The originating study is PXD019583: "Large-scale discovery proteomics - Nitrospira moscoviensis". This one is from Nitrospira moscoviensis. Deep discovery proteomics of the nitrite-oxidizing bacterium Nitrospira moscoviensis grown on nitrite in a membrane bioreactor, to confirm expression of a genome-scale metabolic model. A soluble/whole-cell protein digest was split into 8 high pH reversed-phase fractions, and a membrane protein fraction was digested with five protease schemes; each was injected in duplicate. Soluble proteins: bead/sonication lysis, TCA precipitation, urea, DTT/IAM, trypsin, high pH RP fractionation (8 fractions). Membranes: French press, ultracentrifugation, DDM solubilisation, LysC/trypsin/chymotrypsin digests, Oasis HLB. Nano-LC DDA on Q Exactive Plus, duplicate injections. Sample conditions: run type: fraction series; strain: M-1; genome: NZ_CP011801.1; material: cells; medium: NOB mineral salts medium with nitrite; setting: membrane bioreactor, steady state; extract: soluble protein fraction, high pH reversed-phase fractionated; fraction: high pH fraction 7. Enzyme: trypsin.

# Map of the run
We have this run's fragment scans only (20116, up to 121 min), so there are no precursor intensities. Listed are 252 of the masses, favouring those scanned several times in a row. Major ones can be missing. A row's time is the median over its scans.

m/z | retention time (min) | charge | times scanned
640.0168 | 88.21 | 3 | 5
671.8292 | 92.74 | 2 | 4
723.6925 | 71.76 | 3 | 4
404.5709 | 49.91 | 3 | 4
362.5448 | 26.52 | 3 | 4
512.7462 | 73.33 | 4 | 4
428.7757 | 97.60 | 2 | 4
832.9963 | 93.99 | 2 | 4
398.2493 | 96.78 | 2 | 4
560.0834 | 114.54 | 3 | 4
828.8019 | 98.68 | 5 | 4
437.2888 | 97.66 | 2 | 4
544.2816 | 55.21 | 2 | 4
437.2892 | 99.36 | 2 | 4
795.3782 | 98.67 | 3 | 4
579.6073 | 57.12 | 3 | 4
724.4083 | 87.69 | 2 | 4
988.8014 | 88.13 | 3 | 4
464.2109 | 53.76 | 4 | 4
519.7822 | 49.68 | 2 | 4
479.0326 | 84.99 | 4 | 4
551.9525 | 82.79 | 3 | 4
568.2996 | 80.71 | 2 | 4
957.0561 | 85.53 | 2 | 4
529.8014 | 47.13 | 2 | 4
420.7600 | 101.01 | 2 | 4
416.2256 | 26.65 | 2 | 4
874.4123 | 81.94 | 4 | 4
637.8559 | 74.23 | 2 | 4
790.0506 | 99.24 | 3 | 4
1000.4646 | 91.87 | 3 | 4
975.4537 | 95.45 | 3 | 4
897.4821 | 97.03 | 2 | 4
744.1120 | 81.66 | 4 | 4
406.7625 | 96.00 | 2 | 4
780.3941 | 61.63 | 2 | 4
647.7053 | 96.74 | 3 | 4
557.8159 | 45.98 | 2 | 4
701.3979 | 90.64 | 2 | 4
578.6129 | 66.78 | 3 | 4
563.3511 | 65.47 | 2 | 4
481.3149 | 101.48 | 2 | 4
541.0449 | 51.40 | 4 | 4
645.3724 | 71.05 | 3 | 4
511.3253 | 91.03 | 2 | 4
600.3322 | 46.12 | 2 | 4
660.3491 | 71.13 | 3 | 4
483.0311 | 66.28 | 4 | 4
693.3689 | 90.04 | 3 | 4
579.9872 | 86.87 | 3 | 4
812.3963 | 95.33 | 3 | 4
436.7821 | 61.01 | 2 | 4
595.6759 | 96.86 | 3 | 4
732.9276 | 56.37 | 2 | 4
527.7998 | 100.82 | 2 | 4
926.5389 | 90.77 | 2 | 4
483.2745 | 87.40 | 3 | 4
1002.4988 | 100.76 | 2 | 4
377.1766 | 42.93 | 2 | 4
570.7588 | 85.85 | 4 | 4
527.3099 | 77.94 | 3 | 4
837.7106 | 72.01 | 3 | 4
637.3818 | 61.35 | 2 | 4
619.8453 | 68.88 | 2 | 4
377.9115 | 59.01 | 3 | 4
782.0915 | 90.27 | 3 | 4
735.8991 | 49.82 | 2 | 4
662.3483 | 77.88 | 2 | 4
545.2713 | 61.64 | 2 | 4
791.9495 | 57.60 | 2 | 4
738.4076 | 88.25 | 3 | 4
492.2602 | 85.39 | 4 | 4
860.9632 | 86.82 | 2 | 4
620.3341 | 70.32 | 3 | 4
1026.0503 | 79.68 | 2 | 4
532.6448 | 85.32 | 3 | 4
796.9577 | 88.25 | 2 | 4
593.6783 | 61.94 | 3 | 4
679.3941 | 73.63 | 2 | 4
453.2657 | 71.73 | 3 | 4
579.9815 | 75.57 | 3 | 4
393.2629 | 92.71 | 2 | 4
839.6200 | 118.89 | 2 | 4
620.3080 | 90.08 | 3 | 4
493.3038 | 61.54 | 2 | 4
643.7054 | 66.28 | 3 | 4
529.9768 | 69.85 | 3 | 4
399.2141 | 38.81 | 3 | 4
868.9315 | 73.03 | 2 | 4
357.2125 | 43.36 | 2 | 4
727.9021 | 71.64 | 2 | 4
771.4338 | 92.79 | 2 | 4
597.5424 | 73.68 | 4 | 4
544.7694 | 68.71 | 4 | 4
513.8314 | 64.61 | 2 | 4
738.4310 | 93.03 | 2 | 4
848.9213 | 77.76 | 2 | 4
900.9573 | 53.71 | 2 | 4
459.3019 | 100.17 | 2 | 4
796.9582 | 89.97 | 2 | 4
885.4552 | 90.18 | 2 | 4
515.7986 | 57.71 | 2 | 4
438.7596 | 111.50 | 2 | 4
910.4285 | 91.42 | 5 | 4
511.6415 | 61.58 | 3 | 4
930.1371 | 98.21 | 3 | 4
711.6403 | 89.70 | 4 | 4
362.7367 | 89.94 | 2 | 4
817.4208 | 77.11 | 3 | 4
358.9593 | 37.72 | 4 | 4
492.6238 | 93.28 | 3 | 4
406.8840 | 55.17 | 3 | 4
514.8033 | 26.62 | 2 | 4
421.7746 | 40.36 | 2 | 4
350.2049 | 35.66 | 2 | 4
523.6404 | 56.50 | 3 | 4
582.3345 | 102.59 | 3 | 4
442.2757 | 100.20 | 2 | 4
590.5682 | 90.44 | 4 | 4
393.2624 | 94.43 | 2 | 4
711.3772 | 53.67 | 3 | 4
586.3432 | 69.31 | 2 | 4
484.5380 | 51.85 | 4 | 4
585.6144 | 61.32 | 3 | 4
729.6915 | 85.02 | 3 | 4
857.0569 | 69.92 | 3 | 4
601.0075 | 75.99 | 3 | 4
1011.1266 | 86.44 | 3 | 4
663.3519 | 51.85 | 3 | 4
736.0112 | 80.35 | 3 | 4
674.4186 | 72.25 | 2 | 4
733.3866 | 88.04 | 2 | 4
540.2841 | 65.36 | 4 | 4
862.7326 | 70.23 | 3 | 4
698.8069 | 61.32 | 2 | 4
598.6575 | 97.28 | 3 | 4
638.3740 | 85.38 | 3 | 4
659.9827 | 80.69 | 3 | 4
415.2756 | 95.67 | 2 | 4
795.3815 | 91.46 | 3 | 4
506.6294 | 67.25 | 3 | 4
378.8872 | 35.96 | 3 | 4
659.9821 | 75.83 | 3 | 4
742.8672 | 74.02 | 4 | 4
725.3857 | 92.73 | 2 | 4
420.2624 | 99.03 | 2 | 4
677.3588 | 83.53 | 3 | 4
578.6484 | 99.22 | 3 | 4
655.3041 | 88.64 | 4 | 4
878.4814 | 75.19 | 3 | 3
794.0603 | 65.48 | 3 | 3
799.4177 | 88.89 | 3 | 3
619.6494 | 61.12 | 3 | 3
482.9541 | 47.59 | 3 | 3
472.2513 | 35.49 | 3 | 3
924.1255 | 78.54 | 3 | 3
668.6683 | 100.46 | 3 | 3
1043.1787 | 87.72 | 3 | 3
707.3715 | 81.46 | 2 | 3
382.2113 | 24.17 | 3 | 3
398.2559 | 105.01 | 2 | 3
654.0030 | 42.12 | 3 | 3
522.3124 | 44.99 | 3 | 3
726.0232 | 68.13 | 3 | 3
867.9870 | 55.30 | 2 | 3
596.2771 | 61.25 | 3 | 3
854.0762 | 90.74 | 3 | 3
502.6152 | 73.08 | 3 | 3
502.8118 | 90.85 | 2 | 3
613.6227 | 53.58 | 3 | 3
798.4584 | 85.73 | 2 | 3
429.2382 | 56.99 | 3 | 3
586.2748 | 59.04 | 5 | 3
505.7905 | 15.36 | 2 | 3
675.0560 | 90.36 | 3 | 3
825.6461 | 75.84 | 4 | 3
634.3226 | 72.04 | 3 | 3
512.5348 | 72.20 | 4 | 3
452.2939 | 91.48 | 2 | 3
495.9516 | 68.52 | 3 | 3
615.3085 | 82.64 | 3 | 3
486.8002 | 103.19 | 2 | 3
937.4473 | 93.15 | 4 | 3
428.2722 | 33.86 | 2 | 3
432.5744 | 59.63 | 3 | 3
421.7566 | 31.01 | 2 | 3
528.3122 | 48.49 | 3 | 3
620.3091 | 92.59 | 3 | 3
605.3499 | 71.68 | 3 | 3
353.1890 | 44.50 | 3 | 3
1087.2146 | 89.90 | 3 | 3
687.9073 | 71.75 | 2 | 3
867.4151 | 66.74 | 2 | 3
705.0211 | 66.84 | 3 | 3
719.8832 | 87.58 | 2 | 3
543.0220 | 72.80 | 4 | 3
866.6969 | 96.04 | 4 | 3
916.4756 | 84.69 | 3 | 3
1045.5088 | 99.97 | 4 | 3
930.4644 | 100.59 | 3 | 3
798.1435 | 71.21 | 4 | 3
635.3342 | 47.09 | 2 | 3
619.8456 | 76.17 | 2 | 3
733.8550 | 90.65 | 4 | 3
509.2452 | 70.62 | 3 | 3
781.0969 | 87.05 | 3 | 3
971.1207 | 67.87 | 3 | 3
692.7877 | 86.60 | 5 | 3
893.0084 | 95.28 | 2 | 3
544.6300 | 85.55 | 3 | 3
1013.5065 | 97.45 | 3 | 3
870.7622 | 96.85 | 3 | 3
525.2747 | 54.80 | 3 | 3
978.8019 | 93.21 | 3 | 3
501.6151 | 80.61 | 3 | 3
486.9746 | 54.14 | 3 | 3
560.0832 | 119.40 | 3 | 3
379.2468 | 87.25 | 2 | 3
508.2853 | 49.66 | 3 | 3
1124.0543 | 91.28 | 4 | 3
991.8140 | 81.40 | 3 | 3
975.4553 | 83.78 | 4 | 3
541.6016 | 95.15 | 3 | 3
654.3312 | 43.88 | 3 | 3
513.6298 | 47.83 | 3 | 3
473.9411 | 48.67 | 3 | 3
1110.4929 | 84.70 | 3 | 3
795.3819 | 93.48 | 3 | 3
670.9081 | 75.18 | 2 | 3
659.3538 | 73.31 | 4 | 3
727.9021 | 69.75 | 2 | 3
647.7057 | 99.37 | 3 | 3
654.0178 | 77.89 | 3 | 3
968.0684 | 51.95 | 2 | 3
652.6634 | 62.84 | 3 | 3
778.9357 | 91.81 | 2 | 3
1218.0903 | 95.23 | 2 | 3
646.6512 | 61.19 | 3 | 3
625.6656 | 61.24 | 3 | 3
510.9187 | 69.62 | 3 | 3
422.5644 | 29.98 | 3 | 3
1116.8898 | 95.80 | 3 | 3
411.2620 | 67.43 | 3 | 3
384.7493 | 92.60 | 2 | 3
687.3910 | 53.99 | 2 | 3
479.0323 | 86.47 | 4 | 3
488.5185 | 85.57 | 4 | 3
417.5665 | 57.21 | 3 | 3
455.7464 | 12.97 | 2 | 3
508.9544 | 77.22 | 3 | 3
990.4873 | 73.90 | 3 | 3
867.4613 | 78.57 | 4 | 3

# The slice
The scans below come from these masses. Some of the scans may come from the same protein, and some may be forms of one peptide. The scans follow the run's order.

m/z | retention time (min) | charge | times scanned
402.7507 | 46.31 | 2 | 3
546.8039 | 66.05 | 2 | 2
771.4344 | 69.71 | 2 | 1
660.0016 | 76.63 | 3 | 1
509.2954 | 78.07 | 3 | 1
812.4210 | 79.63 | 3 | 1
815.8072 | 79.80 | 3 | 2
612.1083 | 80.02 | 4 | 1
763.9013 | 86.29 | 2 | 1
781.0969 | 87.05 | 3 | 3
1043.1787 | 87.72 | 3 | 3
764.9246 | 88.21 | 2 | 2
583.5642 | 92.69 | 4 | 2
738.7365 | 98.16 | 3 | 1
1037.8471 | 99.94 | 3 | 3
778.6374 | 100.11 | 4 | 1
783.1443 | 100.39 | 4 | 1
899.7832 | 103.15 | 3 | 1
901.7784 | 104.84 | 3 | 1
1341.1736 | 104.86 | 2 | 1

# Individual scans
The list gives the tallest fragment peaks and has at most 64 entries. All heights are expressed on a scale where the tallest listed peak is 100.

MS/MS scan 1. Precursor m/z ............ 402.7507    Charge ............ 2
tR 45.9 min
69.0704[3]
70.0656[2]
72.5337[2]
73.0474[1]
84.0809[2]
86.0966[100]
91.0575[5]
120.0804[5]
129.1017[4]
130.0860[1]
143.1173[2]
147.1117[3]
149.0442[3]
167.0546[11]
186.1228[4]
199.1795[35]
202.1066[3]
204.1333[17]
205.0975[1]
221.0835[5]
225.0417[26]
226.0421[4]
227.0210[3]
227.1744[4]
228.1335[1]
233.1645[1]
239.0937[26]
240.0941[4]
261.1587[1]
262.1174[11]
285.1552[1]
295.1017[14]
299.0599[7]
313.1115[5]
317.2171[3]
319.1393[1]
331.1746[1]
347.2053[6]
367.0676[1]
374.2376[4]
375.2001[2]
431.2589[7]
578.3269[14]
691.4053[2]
Assigned peaks:
| m/z | ion |
|---|---|
| 84.0809 | immonium K-NH3 |
| 86.0966 | immonium L/I |
| 120.0804 | immonium F |
| 129.1017 | y1-H2O+ |
| 130.0860 | y1-NH3+ |
| 147.1117 | y1+ |
| 186.1228 | y2-H2O+ |
| 199.1795 | a2+ |
| 204.1333 | y2+ |
| 205.0975 | internal FG |
| 227.1744 | b2+ |
| 228.1335 | internal GGI |
| 233.1645 | internal IF-CO |
| 261.1587 | internal IF |
| 262.1174 | internal FGG |
| 285.1552 | internal GGIG |
| 317.2171 | y3+ |
| 374.2376 | b3+ |
| 375.2001 | internal IFGG |
| 431.2589 | b4+ |
| 578.3269 | y6+ |
| 691.4053 | y7+ |
Call: IIFGGIGK
Match confidence: near certain
Lower-ranked matches: n/a
Protein: Putative dihem cytochrome c (NITMOv2_3642, A0A0K2GGR8)

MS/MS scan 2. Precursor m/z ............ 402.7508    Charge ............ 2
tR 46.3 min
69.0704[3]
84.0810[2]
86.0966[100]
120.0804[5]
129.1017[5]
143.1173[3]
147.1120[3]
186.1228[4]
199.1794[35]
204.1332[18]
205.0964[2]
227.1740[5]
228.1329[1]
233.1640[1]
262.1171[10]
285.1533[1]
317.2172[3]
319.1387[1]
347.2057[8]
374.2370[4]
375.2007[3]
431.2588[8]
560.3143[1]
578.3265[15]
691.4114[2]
Same precursor as scan 1 and at about the same time. The peaks in common include scan 1's b2+, b4+, y1+, y2+, y3+, y6+ and y7+.
Assigned peaks:
| m/z | ion |
|---|---|
| 84.0810 | immonium K-NH3 |
| 86.0966 | immonium L/I |
| 120.0804 | immonium F |
| 129.1017 | y1-H2O+ |
| 147.1120 | y1+ |
| 186.1228 | y2-H2O+ |
| 199.1794 | a2+ |
| 204.1332 | y2+ |
| 205.0964 | internal FG |
| 227.1740 | b2+ |
| 228.1329 | internal GGI |
| 262.1171 | internal FGG |
| 285.1533 | internal GGIG |
| 317.2172 | y3+ |
| 375.2007 | internal IFGG |
| 431.2588 | b4+ |
| 578.3265 | y6+ |
| 691.4114 | y7+ |
Call: IIFGGIGK
Match confidence: near certain
Lower-ranked matches: n/a
Protein: Putative dihem cytochrome c (NITMOv2_3642, A0A0K2GGR8)

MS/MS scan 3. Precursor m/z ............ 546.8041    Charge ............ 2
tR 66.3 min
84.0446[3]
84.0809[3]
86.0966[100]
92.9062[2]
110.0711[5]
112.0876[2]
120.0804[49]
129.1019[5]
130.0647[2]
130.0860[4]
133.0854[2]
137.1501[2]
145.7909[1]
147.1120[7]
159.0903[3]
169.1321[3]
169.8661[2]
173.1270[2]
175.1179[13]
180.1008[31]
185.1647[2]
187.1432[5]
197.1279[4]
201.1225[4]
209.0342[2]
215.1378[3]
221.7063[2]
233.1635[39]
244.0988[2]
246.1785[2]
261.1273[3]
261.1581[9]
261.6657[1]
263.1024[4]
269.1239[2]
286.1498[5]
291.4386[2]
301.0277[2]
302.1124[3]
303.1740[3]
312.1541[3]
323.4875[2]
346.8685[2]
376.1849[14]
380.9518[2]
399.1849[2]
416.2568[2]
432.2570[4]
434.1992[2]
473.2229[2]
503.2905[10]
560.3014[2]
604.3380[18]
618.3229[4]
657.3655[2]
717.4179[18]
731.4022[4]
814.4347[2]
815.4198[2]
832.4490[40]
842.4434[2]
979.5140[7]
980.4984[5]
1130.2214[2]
Assigned peaks:
| m/z | ion |
|---|---|
| 84.0446 | immonium Q-NH3 |
| 86.0966 | immonium L/I |
| 112.0876 | immonium R-NH3 |
| 120.0804 | immonium F |
| 173.1270 | internal SI-CO |
| 175.1179 | y1+ |
| 187.1432 | internal LT-CO |
| 197.1279 | internal LT-H2O |
| 201.1225 | internal SI |
| 215.1378 | internal LT |
| 233.1635 | a2+ |
| 261.1581 | b2+ |
| 263.1024 | internal FD |
| 286.1498 | y2-NH3+ |
| 303.1740 | y2+ |
| 376.1849 | b3+ |
| 416.2568 | y3+ |
| 503.2905 | y4+ |
| 604.3380 | y5+ |
| 717.4179 | y6+ |
| 814.4347 | y7-H2O+ |
| 815.4198 | y7-NH3+ |
| 832.4490 | y7+ |
| 979.5140 | y8+ |
Call: LFDLTSIQR
Match confidence: near certain
Lower-ranked matches: n/a
Protein: Putative Phosphotransferase (NITMOv2_3741, A0A0K2GHM3)

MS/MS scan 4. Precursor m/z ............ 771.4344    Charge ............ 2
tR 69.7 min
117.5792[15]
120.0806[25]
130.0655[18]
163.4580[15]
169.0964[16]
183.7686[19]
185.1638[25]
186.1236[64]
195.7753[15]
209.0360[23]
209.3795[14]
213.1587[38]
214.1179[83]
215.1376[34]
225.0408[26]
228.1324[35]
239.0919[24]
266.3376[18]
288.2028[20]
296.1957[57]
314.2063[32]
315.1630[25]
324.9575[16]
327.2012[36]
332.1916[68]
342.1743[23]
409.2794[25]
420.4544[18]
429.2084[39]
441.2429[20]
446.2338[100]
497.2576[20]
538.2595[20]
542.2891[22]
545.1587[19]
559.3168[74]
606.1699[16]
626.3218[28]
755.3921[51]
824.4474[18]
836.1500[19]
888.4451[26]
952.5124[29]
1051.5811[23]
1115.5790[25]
Assigned peaks:
| m/z | ion |
|---|---|
| 185.1638 | a2+ |
| 213.1587 | b2+ |
| 288.2028 | y2+ |
| 296.1957 | b3-H2O+ |
| 314.2063 | b3+ |
| 409.2794 | b4-H2O+ |
| 888.4451 | y8+ |
| 952.5124 | y9-CH4SO+ |
| 1051.5811 | y10-CH4SO+ |
| 1115.5790 | y10+ |
Call: VITLVQGVM[Oxidation]APELR
Match confidence: very likely
Lower-ranked matches: n/a
Protein: Cell division ATP-binding protein FtsE (ftsE, A0A0K2GG77)

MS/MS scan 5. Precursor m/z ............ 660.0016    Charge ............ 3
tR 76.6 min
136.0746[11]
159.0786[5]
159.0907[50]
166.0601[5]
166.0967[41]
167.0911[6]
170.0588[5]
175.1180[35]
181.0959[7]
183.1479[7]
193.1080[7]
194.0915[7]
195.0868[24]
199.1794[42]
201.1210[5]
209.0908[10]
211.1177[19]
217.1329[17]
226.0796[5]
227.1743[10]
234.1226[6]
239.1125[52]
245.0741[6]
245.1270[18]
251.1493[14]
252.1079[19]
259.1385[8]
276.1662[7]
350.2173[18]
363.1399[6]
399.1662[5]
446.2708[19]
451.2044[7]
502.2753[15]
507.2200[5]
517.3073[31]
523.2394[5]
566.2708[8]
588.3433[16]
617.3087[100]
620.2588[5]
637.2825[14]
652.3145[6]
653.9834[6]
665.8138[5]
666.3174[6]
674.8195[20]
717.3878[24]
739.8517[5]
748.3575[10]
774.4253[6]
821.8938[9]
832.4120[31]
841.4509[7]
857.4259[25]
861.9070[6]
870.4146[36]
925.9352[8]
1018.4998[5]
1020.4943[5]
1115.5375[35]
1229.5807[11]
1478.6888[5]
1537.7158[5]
Assigned peaks:
| m/z | ion |
|---|---|
| 159.0907 | immonium W |
| 175.1180 | y1+ |
| 199.1794 | a2+ |
| 227.1743 | b2+ |
| 259.1385 | y2-NH3+ |
| 276.1662 | y2+ |
| 399.1662 | internal PWD |
| 446.2708 | y4+ |
| 451.2044 | internal AQHN |
| 517.3073 | y5+ |
| 523.2394 | internal WAQH |
| 588.3433 | y6+ |
| 674.8195 | y12-H2O++ |
| 717.3878 | y7+ |
| 832.4120 | y8+ |
| 1018.4998 | y9+ |
| 1115.5375 | y10+ |
| 1229.5807 | y11+ |
Call: LLWAQHNPWDEAAAVTR
Match confidence: near certain
Lower-ranked matches: n/a
Protein: Csm6 6H domain-containing protein (NITMOv2_4618, A0A0K2GJ71)

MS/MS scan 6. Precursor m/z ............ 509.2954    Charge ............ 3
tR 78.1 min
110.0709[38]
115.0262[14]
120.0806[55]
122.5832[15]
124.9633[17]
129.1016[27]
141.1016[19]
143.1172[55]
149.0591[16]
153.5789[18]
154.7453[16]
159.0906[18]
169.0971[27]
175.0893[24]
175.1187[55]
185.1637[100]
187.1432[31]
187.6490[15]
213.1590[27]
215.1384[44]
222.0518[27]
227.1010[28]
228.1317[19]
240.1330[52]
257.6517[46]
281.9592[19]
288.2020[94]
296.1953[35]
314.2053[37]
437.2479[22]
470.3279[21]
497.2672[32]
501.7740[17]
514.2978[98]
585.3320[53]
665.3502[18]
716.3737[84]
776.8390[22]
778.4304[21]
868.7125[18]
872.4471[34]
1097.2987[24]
Relative to scan 4, this peptide measures about 15.99 Da lighter. The peaks in common include that scan's b2+, b3+ and y2+.
Assigned peaks:
| m/z | ion |
|---|---|
| 141.1016 | internal AP-CO |
| 169.0971 | internal AP |
| 175.1187 | y1+ |
| 185.1637 | a2+ |
| 187.1432 | internal IT-CO |
| 213.1590 | b2+ |
| 215.1384 | internal IT |
| 227.1010 | internal PE |
| 228.1317 | internal VQ |
| 257.6517 | y4++ |
| 288.2020 | y2+ |
| 296.1953 | b3-H2O+ |
| 314.2053 | b3+ |
| 497.2672 | y4-NH3+ |
| 514.2978 | y4+ |
| 585.3320 | y5+ |
| 716.3737 | y6+ |
Call: VITLVQGVMAPELR
Match confidence: near certain
Lower-ranked matches: n/a
Protein: Cell division ATP-binding protein FtsE (ftsE, A0A0K2GG77)

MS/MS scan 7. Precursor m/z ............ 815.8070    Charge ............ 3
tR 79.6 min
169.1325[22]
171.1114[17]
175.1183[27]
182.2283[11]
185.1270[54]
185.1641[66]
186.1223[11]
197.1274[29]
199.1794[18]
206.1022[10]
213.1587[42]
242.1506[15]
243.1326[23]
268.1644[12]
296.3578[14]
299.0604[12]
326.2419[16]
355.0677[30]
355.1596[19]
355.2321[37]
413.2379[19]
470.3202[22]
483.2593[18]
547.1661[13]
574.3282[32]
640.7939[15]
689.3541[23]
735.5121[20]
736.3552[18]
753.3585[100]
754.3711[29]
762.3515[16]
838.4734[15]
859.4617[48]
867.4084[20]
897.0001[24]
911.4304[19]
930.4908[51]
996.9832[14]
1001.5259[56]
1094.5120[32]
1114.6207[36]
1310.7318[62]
Assigned peaks:
| m/z | ion |
|---|---|
| 175.1183 | y1+ |
| 185.1270 | b2+ |
| 242.1506 | internal AGI |
| 355.1596 | internal PGEA |
| 355.2321 | b4+ |
| 574.3282 | y6+ |
| 689.3541 | y7+ |
| 859.4617 | y9+ |
| 897.0001 | y19++ |
| 930.4908 | y10+ |
| 1001.5259 | y11+ |
| 1114.6207 | y12+ |
| 1310.7318 | y14+ |
Call: ALIGLGKPGEAKPVLAAGIDAALSGR
Match confidence: very likely
Lower-ranked matches: n/a
Protein: Uncharacterized protein (NITMOv2_2447, A0A0K2GD27)

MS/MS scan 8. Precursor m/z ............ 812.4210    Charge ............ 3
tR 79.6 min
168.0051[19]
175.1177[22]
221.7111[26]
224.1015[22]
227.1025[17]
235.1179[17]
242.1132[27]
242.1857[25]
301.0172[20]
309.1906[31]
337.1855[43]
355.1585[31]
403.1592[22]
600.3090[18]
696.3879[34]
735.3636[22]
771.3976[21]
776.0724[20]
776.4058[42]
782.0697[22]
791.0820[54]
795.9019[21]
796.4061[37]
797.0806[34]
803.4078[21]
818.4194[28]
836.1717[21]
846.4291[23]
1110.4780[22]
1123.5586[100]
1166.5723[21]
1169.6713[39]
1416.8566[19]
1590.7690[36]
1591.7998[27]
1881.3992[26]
Assigned peaks:
| m/z | ion |
|---|---|
| 175.1177 | y1+ |
| 242.1857 | b2+ |
| 355.1585 | internal PEQ |
| 403.1592 | internal TWD |
| 795.9019 | y13++ |
| 796.4061 | y13++ isotope |
| 818.4194 | y6+ |
| 846.4291 | y14++ |
| 1123.5586 | y9+ |
Call: IKTWDVTPEQLPHALQELC[Carbamidomethyl]R isolated at M+1
Match confidence: very likely
Lower-ranked matches: n/a
Protein: Csm6 6H domain-containing protein (NITMOv2_4618, A0A0K2GJ71)

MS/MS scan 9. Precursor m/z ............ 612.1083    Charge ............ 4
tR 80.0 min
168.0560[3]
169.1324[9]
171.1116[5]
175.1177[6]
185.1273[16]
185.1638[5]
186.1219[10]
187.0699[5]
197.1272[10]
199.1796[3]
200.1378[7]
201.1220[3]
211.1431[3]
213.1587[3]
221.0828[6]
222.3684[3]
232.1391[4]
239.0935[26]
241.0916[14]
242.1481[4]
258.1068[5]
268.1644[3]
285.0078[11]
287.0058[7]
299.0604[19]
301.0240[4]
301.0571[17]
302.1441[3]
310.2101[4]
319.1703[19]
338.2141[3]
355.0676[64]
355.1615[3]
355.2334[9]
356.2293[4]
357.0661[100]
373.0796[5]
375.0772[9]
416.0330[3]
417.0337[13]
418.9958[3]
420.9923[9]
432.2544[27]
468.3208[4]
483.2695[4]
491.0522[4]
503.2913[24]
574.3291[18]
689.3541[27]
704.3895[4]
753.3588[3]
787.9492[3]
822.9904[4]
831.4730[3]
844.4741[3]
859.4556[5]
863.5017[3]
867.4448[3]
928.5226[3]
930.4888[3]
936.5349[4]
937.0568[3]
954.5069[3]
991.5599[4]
The same neutral mass as scan 7, in a different charge state and at about the same time. Recurring here: that scan's b2+, b4+, y1+, y6+, y7+, y9+ and y10+.
Assigned peaks:
| m/z | ion |
|---|---|
| 175.1177 | y1+ |
| 185.1273 | b2+ |
| 232.1391 | y2+ |
| 242.1481 | internal AGI |
| 258.1068 | internal GEA |
| 302.1441 | y3-NH3+ |
| 310.2101 | internal PVL |
| 319.1703 | y3+ |
| 355.1615 | internal PGEA |
| 355.2334 | b4+ |
| 356.2293 | internal GLGK |
| 432.2544 | y4+ |
| 468.3208 | b5+ |
| 503.2913 | y5+ |
| 574.3291 | y6+ |
| 689.3541 | y7+ |
| 859.4556 | y9+ |
| 930.4888 | y10+ |
Call: ALIGLGKPGEAKPVLAAGIDAALSGR
Match confidence: near certain
Lower-ranked matches: n/a
Protein: Uncharacterized protein (NITMOv2_2447, A0A0K2GD27)

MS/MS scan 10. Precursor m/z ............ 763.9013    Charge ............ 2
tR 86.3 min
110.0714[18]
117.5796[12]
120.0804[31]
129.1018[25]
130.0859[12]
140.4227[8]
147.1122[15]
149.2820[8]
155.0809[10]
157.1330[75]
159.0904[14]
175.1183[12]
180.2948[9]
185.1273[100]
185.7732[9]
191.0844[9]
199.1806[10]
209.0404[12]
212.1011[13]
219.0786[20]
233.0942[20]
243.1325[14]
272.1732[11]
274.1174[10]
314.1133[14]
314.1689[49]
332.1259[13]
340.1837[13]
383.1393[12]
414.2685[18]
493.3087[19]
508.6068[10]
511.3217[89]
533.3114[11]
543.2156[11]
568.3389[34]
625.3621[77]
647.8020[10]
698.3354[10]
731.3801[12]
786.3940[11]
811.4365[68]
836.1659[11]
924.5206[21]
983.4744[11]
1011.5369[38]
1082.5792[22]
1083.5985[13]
Assigned peaks:
| m/z | ion |
|---|---|
| 129.1018 | y1-H2O+ |
| 130.0859 | y1-NH3+ |
| 147.1122 | y1+ |
| 155.0809 | internal GP |
| 157.1330 | a2+ |
| 159.0904 | immonium W |
| 185.1273 | b2+ |
| 212.1011 | internal GGP |
| 243.1325 | internal LE |
| 314.1133 | internal EMA-H2O |
| 314.1689 | b3+ |
| 332.1259 | internal EMA |
| 414.2685 | y4+ |
| 511.3217 | y5+ |
| 568.3389 | y6+ |
| 625.3621 | y7+ |
| 811.4365 | y8+ |
| 924.5206 | y9+ |
| 1011.5369 | y10+ |
| 1082.5792 | y11+ |
Call: ALEMASLWGGPPGLK
Match confidence: near certain
Lower-ranked matches: n/a
Protein: Csm6 6H domain-containing protein (NITMOv2_4618, A0A0K2GJ71)

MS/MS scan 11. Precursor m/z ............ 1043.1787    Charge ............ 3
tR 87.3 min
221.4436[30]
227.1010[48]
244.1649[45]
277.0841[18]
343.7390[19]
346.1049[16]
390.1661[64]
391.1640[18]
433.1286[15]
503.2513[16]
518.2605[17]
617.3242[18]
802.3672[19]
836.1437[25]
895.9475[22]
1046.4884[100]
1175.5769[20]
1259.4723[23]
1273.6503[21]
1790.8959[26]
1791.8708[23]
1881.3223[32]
Assigned peaks:
| m/z | ion |
|---|---|
| 244.1649 | y2+ |
| 390.1661 | internal IM[Oxidation]E |
| 617.3242 | internal PSAYVV |
| 802.3672 | y7+ |
| 895.9475 | y16++ |
| 1046.4884 | y9+ |
| 1273.6503 | y11+ |
| 1790.8959 | y16+ |
Call: STPEYIM[Oxidation]ESIVAPSAYVVKPFPDNTMPK
Match confidence: toss-up
Lower-ranked matches: n/a
Protein: Putative dihem cytochrome c (NITMOv2_3642, A0A0K2GGR8), if the peptide is right

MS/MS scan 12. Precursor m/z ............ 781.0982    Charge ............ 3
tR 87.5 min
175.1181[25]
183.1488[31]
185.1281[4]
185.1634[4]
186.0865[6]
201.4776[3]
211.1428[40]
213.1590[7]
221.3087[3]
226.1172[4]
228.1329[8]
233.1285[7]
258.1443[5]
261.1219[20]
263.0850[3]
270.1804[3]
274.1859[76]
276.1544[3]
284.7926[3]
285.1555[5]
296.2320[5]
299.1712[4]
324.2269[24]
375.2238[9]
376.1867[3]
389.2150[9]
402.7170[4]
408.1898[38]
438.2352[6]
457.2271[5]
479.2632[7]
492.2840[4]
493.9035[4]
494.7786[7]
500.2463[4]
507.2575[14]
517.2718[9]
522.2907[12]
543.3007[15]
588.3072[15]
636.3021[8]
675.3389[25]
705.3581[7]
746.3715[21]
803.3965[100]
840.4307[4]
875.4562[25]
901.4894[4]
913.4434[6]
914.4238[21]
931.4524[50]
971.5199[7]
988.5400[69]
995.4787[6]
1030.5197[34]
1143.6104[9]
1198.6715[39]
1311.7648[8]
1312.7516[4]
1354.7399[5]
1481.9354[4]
Assigned peaks:
| m/z | ion |
|---|---|
| 175.1181 | y1+ |
| 183.1488 | internal LP-CO |
| 185.1281 | internal AL |
| 185.1634 | internal IV-CO |
| 186.0865 | internal QG |
| 211.1428 | internal LP |
| 213.1590 | internal IV |
| 228.1329 | internal VQ |
| 274.1859 | y2+ |
| 285.1555 | internal NVA |
| 324.2269 | internal LPL |
| 376.1867 | internal VFE |
| 389.2150 | y3+ |
| 402.7170 | b7++ |
| 438.2352 | b8++ |
| 457.2271 | y9-H2O++ |
| 494.7786 | b9++ |
| 500.2463 | y4-NH3+ |
| 507.2575 | y10-NH3++ |
| 517.2718 | y4+ |
| 543.3007 | b10++ |
| 588.3072 | y5+ |
| 675.3389 | y6+ |
| 705.3581 | b6+ |
| 746.3715 | y7+ |
| 803.3965 | y8+ |
| 875.4562 | b8+ |
| 913.4434 | y9-H2O+ |
| 914.4238 | y9-NH3+ |
| 931.4524 | y9+ |
| 971.5199 | b9-NH3+ |
| 988.5400 | b9+ |
| 1030.5197 | y10+ |
| 1143.6104 | y11+ |
| 1198.6715 | b11+ |
| 1311.7648 | b12+ |
Call: KSVFENVALPLIVQGASAQDVR
Match confidence: near certain
Lower-ranked matches: n/a
Protein: Cell division ATP-binding protein FtsE (ftsE, A0A0K2GG77)

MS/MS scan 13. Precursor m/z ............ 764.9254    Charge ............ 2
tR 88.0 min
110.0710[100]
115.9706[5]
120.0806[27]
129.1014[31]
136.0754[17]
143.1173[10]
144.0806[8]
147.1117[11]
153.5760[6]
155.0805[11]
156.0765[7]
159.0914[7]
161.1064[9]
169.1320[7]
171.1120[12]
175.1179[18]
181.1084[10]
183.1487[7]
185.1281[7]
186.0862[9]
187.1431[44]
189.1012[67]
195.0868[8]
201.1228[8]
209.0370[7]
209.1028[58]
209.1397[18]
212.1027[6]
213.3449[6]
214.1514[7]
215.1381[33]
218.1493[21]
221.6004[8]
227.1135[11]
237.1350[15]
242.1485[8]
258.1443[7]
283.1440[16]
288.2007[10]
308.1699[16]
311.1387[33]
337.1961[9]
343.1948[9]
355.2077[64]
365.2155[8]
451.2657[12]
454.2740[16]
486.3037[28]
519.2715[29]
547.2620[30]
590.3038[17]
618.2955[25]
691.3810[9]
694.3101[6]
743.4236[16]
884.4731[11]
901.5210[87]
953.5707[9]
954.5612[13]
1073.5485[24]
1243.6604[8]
Assigned peaks:
| m/z | ion |
|---|---|
| 120.0806 | immonium F |
| 175.1179 | y1+ |
| 187.1431 | a2+ |
| 215.1381 | b2+ |
| 242.1485 | internal LAG |
| 288.2007 | y2+ |
| 343.1948 | b4+ |
| 451.2657 | y8++ |
| 691.3810 | y6+ |
| 901.5210 | y8+ |
| 1243.6604 | y12+ |
Call: TLAGLGDPLGQAFLR
Match confidence: near certain
Lower-ranked matches: n/a
Protein: Csm6 6H domain-containing protein (NITMOv2_4618, A0A0K2GJ71)

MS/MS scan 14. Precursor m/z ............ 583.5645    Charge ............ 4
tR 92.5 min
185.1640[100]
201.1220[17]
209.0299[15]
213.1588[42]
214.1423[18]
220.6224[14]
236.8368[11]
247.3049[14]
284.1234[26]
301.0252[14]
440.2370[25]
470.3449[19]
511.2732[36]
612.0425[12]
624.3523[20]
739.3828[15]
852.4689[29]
Assigned peaks:
| m/z | ion |
|---|---|
| 185.1640 | a2+ |
| 213.1588 | b2+ |
| 220.6224 | y4++ |
| 284.1234 | internal DPA |
| 440.2370 | y4+ |
| 511.2732 | y5+ |
| 624.3523 | y6+ |
| 852.4689 | y8+ |
Call: LVLDPADVKEWAAADLLAHAGR
Match confidence: toss-up
Lower-ranked matches: n/a
Protein: Csm6 6H domain-containing protein (NITMOv2_4618, A0A0K2GJ71), if the peptide is right

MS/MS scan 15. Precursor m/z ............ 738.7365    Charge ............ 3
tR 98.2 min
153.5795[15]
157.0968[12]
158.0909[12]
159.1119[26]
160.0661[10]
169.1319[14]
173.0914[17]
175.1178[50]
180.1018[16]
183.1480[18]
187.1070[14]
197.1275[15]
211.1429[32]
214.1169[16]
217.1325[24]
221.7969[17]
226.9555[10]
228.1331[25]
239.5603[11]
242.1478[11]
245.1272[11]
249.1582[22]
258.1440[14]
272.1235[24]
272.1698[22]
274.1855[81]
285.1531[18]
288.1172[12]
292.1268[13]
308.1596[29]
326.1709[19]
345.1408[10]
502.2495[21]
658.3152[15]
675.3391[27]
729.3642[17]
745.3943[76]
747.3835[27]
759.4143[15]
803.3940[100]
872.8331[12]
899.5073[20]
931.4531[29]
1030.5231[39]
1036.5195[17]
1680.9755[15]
Assigned peaks:
| m/z | ion |
|---|---|
| 158.0909 | y1-NH3+ |
| 159.1119 | a2+ |
| 175.1178 | y1+ |
| 187.1070 | b2+ |
| 274.1855 | y2+ |
| 285.1531 | internal NVA |
| 658.3152 | b6-H2O+ |
| 675.3391 | y6+ |
| 803.3940 | y8+ |
| 931.4531 | y9+ |
| 1030.5231 | y10+ |
Call: SVFENVALPLIVQGASAQDVR isolated at M+1
Match confidence: very likely
Lower-ranked matches: n/a
Protein: Cell division ATP-binding protein FtsE (ftsE, A0A0K2GG77)

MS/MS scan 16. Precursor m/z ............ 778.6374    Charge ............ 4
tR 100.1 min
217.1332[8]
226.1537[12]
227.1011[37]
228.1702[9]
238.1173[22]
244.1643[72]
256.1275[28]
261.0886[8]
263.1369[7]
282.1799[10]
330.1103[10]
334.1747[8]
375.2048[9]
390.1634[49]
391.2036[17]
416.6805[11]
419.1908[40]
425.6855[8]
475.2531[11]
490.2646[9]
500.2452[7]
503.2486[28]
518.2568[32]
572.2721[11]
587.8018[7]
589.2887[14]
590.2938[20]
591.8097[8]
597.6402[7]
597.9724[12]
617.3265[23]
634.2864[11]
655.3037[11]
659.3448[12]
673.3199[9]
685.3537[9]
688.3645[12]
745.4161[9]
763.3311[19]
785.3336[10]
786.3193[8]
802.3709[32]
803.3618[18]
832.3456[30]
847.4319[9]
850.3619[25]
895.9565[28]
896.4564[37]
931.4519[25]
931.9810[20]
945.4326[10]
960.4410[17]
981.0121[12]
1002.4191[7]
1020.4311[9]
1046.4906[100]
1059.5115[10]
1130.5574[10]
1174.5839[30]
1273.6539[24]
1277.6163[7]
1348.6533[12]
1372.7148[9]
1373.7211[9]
Assigned peaks:
| m/z | ion |
|---|---|
| 226.1537 | y2-H2O+ |
| 238.1173 | internal APS-H2O |
| 244.1643 | y2+ |
| 256.1275 | internal APS |
| 334.1747 | internal AYV |
| 375.2048 | y3+ |
| 390.1634 | internal PEY |
| 419.1908 | internal PSAY |
| 503.2486 | internal PEYI |
| 518.2568 | internal PSAYV |
| 587.8018 | y10++ |
| 590.2938 | y5+ |
| 597.6402 | y16+++ |
| 597.9724 | y16+++ isotope |
| 617.3265 | internal PSAYVV |
| 634.2864 | internal PEYIM |
| 673.3199 | b6-H2O+ |
| 763.3311 | internal PEYIME |
| 802.3709 | y7+ |
| 847.4319 | y15++ |
| 895.9565 | y16++ |
| 896.4564 | y16++ isotope |
| 981.0121 | y18++ |
| 1020.4311 | b9-H2O+ |
| 1046.4906 | y9+ |
| 1174.5839 | y10+ |
| 1273.6539 | y11+ |
| 1372.7148 | y12+ |
| 1373.7211 | y12+ isotope |
Call: STPEYIMESIVAPSAYVVKPFPDNTMPK
Match confidence: very likely
Lower-ranked matches: n/a
Protein: Putative dihem cytochrome c (NITMOv2_3642, A0A0K2GGR8)

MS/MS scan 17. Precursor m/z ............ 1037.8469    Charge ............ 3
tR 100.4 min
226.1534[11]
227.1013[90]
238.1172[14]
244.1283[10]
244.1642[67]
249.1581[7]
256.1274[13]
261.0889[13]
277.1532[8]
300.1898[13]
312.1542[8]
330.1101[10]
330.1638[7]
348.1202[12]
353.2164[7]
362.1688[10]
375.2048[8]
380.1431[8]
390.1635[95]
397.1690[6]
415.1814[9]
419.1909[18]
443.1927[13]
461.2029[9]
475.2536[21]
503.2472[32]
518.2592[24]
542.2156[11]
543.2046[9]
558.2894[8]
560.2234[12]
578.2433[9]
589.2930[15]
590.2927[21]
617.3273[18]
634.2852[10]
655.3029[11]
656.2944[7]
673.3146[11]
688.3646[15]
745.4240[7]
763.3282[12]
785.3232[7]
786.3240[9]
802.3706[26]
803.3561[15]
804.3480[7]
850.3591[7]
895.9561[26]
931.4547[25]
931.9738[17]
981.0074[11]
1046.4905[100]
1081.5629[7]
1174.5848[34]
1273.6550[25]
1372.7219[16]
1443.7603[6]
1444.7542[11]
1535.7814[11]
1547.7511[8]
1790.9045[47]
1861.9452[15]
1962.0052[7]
The same neutral mass as scan 16, in a different charge state and at about the same time. The peaks in common include that scan's y5+, y7+, y9+, y10+, y11+, y12+, y16++ and y18++.
Assigned peaks:
| m/z | ion |
|---|---|
| 226.1534 | y2-H2O+ |
| 238.1172 | internal APS-H2O |
| 244.1642 | y2+ |
| 256.1274 | internal APS |
| 300.1898 | internal SIV |
| 312.1542 | internal ESI-H2O |
| 330.1101 | internal MES-H2O |
| 330.1638 | internal ESI |
| 348.1202 | internal MES |
| 375.2048 | y3+ |
| 390.1635 | internal PEY |
| 397.1690 | b4-H2O+ |
| 415.1814 | b4+ |
| 419.1909 | internal PSAY |
| 461.2029 | internal IMES |
| 503.2472 | internal PEYI |
| 518.2592 | internal PSAYV |
| 578.2433 | b5+ |
| 590.2927 | y5+ |
| 617.3273 | internal PSAYVV |
| 634.2852 | internal PEYIM |
| 673.3146 | b6-H2O+ |
| 763.3282 | internal PEYIME |
| 802.3706 | y7+ |
| 804.3480 | b7-H2O+ |
| 895.9561 | y16++ |
| 981.0074 | y18++ |
| 1046.4905 | y9+ |
| 1174.5848 | y10+ |
| 1273.6550 | y11+ |
| 1372.7219 | y12+ |
| 1535.7814 | y13+ |
| 1790.9045 | y16+ |
| 1861.9452 | y17+ |
Call: STPEYIMESIVAPSAYVVKPFPDNTMPK
Match confidence: near certain
Lower-ranked matches: n/a
Protein: Putative dihem cytochrome c (NITMOv2_3642, A0A0K2GGR8)

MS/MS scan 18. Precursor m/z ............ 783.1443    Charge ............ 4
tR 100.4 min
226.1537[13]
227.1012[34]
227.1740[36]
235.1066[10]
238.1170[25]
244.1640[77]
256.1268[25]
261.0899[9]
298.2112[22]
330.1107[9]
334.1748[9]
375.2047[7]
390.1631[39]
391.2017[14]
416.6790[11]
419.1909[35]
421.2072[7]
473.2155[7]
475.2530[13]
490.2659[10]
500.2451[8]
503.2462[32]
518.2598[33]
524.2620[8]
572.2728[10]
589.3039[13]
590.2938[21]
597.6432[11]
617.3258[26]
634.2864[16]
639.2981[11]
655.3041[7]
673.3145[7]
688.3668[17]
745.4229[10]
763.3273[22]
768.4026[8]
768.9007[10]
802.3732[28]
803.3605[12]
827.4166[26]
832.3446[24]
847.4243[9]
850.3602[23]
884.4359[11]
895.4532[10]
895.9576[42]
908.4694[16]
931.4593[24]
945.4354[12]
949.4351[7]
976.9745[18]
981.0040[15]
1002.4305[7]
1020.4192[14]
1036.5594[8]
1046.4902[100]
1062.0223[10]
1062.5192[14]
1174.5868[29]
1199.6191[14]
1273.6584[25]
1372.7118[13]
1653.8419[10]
Assigned peaks:
| m/z | ion |
|---|---|
| 226.1537 | y2-H2O+ |
| 238.1170 | internal APS-H2O |
| 244.1640 | y2+ |
| 256.1268 | internal APS |
| 334.1748 | internal AYV |
| 375.2047 | y3+ |
| 390.1631 | internal PEY |
| 419.1909 | internal PSAY |
| 421.2072 | internal SAYV |
| 503.2462 | internal PEYI |
| 518.2598 | internal PSAYV |
| 590.2938 | y5+ |
| 597.6432 | y16+++ |
| 617.3258 | internal PSAYVV |
| 673.3145 | b6-H2O+ |
| 768.4026 | y13++ |
| 768.9007 | y13++ isotope |
| 802.3732 | y7+ |
| 847.4243 | y15++ |
| 895.9576 | y16++ |
| 949.4351 | y8+ |
| 981.0040 | y18++ |
| 1046.4902 | y9+ |
| 1174.5868 | y10+ |
| 1273.6584 | y11+ |
| 1372.7118 | y12+ |
Call: STPEYIM[Oxidation]ESIVAPSAYVVKPFPDNTMPK isolated at M+2
Match confidence: very likely
Lower-ranked matches: n/a
Protein: Putative dihem cytochrome c (NITMOv2_3642, A0A0K2GGR8)

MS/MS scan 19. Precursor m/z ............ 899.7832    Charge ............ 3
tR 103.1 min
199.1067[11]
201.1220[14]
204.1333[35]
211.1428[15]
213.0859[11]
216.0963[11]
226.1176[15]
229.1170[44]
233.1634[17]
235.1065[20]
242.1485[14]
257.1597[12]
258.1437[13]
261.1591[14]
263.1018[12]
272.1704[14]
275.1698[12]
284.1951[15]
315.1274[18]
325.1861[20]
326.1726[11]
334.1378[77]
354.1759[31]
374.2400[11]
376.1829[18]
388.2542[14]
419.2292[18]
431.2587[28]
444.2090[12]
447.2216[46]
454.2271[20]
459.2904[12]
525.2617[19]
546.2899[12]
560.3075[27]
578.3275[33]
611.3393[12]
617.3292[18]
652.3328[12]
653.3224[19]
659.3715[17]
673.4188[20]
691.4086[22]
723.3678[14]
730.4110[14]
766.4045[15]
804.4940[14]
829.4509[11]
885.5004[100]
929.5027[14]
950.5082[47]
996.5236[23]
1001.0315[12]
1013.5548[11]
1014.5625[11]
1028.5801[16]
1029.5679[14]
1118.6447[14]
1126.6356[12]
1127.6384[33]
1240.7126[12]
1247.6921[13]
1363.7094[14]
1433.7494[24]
Compared with scan 2, the neutral mass is about 1892.84 Da heavier. The peaks in common include scan 2's y2+, y6+ and y7+.
Assigned peaks:
| m/z | ion |
|---|---|
| 201.1220 | a2+ |
| 204.1333 | y2+ |
| 229.1170 | b2+ |
| 354.1759 | internal PQQ |
| 374.2400 | y4+ |
| 376.1829 | b3+ |
| 431.2587 | y5+ |
| 444.2090 | internal EGEK |
| 578.3275 | y6+ |
| 653.3224 | internal PQQLAD |
| 691.4086 | y7+ |
| 804.4940 | y8+ |
| 950.5082 | y18++ |
| 1001.0315 | y19++ |
| 1118.6447 | y11+ |
| 1247.6921 | y12+ |
| 1433.7494 | y14+ |
Call: LDFSSM[Oxidation]TPQQLADEGEKIIFGGIGK
Match confidence: near certain
Lower-ranked matches: n/a
Protein: Putative dihem cytochrome c (NITMOv2_3642, A0A0K2GGR8)

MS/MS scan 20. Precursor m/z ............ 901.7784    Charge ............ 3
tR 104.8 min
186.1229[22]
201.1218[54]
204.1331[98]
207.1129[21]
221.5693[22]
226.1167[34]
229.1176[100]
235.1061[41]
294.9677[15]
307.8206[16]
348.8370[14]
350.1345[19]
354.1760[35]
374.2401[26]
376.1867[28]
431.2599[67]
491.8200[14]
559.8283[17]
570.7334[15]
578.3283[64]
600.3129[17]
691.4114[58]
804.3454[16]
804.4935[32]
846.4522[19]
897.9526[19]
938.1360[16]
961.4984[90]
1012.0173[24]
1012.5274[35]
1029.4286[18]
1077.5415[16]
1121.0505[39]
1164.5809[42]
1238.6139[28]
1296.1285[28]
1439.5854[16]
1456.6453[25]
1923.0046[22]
Against scan 19, this peptide measures about 5.99 Da heavier. Shared peaks include that scan's b2+, b3+, y2+, y4+, y5+, y6+, y7+ and y8+.
Assigned peaks:
| m/z | ion |
|---|---|
| 186.1229 | y2-H2O+ |
| 201.1218 | a2+ |
| 204.1331 | y2+ |
| 207.1129 | internal FS-CO |
| 226.1167 | internal PQ |
| 229.1176 | b2+ |
| 235.1061 | internal FS |
| 350.1345 | internal DFS |
| 354.1760 | internal PQQ |
| 374.2401 | y4+ |
| 376.1867 | b3+ |
| 431.2599 | y5+ |
| 559.8283 | y11++ |
| 578.3283 | y6+ |
| 691.4114 | y7+ |
| 804.4935 | y8+ |
| 961.4984 | y18++ |
| 1012.0173 | y19++ |
| 1012.5274 | y19++ isotope |
| 1077.5415 | y20++ |
| 1121.0505 | y21++ |
| 1164.5809 | y22++ |
| 1456.6453 | b13+ |
Call: LDFSSMTPQQLADEGEKIIFGGIGK + a sodium ion in place of a proton (+21.982 Da) (site open)
Match confidence: very likely
Lower-ranked matches: n/a
Protein: Putative dihem cytochrome c (NITMOv2_3642, A0A0K2GGR8)

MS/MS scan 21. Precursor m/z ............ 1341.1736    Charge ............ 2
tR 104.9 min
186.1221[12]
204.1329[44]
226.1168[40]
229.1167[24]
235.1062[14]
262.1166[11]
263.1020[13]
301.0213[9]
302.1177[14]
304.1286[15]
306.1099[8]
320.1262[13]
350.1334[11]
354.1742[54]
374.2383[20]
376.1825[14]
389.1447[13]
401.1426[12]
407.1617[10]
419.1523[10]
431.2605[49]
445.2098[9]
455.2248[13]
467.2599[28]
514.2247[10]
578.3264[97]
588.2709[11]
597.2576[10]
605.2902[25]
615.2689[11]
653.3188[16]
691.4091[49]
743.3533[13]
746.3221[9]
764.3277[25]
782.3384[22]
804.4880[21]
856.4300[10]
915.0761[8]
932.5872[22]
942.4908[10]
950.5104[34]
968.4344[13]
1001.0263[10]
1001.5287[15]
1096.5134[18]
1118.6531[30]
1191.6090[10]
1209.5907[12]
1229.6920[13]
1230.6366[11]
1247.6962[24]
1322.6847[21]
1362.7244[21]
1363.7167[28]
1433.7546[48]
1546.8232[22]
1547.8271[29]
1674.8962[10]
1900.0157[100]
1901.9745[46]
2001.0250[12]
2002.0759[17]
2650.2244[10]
Relative to scan 19, this peptide measures about 16.00 Da lighter. The peaks in common include that scan's y6+, y7+, y8+, y11+, y12+, y14+, y18++ and y19++.
Assigned peaks:
| m/z | ion |
|---|---|
| 186.1221 | y2-H2O+ |
| 204.1329 | y2+ |
| 226.1168 | internal PQ |
| 229.1167 | b2+ |
| 235.1062 | internal FS |
| 262.1166 | internal FGG |
| 263.1020 | internal DF |
| 302.1177 | internal SMT-H2O |
| 306.1099 | internal SSM |
| 320.1262 | internal SMT |
| 350.1334 | internal DFS |
| 354.1742 | internal PQQ |
| 374.2383 | y4+ |
| 376.1825 | b3+ |
| 431.2605 | y5+ |
| 445.2098 | b4-H2O+ |
| 455.2248 | internal TPQQ |
| 467.2599 | internal PQQL |
| 578.3264 | y6+ |
| 653.3188 | internal PQQLAD |
| 691.4091 | y7+ |
| 764.3277 | b7-H2O+ |
| 782.3384 | b7+ |
| 804.4880 | y8+ |
| 932.5872 | y9+ |
| 950.5104 | y18++ |
| 1001.0263 | y19++ |
| 1001.5287 | y19++ isotope |
| 1118.6531 | y11+ |
| 1229.6920 | y12-H2O+ |
| 1247.6962 | y12+ |
| 1362.7244 | y13+ |
| 1363.7167 | y13+ isotope |
| 1433.7546 | y14+ |
| 1546.8232 | y15+ |
| 1547.8271 | y15+ isotope |
| 1674.8962 | y16+ |
| 1900.0157 | y18+ |
| 2001.0250 | y19+ |
Call: LDFSSMTPQQLADEGEKIIFGGIGK
Match confidence: near certain
Lower-ranked matches: n/a
Protein: Putative dihem cytochrome c (NITMOv2_3642, A0A0K2GGR8)

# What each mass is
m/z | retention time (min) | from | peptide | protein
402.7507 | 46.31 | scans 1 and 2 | IIFGGIGK | Putative dihem cytochrome c (A0A0K2GGR8)
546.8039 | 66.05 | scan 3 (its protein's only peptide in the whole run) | LFDLTSIQR | Putative Phosphotransferase (A0A0K2GHM3) (rests on one peptide)
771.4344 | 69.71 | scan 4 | VITLVQGVM[Oxidation]APELR | ftsE
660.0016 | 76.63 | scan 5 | LLWAQHNPWDEAAAVTR | Csm6 6H domain-containing protein (A0A0K2GJ71)
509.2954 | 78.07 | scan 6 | VITLVQGVMAPELR | ftsE
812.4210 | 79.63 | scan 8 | IKTWDVTPEQLPHALQELC[Carbamidomethyl]R isolated at M+1 | Csm6 6H domain-containing protein (A0A0K2GJ71)
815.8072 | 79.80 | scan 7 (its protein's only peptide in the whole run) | ALIGLGKPGEAKPVLAAGIDAALSGR | Uncharacterized protein (A0A0K2GD27) (rests on one peptide)
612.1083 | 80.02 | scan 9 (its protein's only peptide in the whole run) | ALIGLGKPGEAKPVLAAGIDAALSGR | Uncharacterized protein (A0A0K2GD27) (rests on one peptide)
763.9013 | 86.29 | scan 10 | ALEMASLWGGPPGLK | Csm6 6H domain-containing protein (A0A0K2GJ71)
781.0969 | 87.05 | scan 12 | KSVFENVALPLIVQGASAQDVR | ftsE
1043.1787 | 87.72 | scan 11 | STPEYIM[Oxidation]ESIVAPSAYVVKPFPDNTMPK (uncertain) | Putative dihem cytochrome c (A0A0K2GGR8), if the peptide is right
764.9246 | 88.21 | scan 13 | TLAGLGDPLGQAFLR | Csm6 6H domain-containing protein (A0A0K2GJ71)
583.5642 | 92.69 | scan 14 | LVLDPADVKEWAAADLLAHAGR (uncertain) | Csm6 6H domain-containing protein (A0A0K2GJ71), if the peptide is right
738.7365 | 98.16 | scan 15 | SVFENVALPLIVQGASAQDVR isolated at M+1 | ftsE
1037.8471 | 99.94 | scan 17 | STPEYIMESIVAPSAYVVKPFPDNTMPK | Putative dihem cytochrome c (A0A0K2GGR8)
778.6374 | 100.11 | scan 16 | STPEYIMESIVAPSAYVVKPFPDNTMPK | Putative dihem cytochrome c (A0A0K2GGR8)
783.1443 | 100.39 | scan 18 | STPEYIM[Oxidation]ESIVAPSAYVVKPFPDNTMPK isolated at M+2 | Putative dihem cytochrome c (A0A0K2GGR8)
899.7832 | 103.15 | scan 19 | LDFSSM[Oxidation]TPQQLADEGEKIIFGGIGK | Putative dihem cytochrome c (A0A0K2GGR8)
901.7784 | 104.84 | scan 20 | LDFSSMTPQQLADEGEKIIFGGIGK and a sodium ion in place of a proton (+21.982 Da), position not fixed by the fragments | Putative dihem cytochrome c (A0A0K2GGR8)
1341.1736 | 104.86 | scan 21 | LDFSSMTPQQLADEGEKIIFGGIGK | Putative dihem cytochrome c (A0A0K2GGR8)

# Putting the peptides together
- Scans 1, 2, 16, 17, 18, 19, 20 and 21: 3 peptides of Putative dihem cytochrome c (NITMOv2_3642, A0A0K2GGR8). These scans cover residues 130-154 and 379-406 of its 437 residues. Scan 11 may belong here too.
- Scans 4, 6, 12 and 15: 3 peptides of Cell division ATP-binding protein FtsE (ftsE, A0A0K2GG77). These scans cover residues 96-117 and 209-222 of its 225 residues.
- Scans 5, 8, 10 and 13: 4 peptides of Csm6 6H domain-containing protein (NITMOv2_4618, A0A0K2GJ71). These scans cover residues 144-160, 225-239, 309-328 and 349-363 of its 418 residues. Scan 14 may belong here too.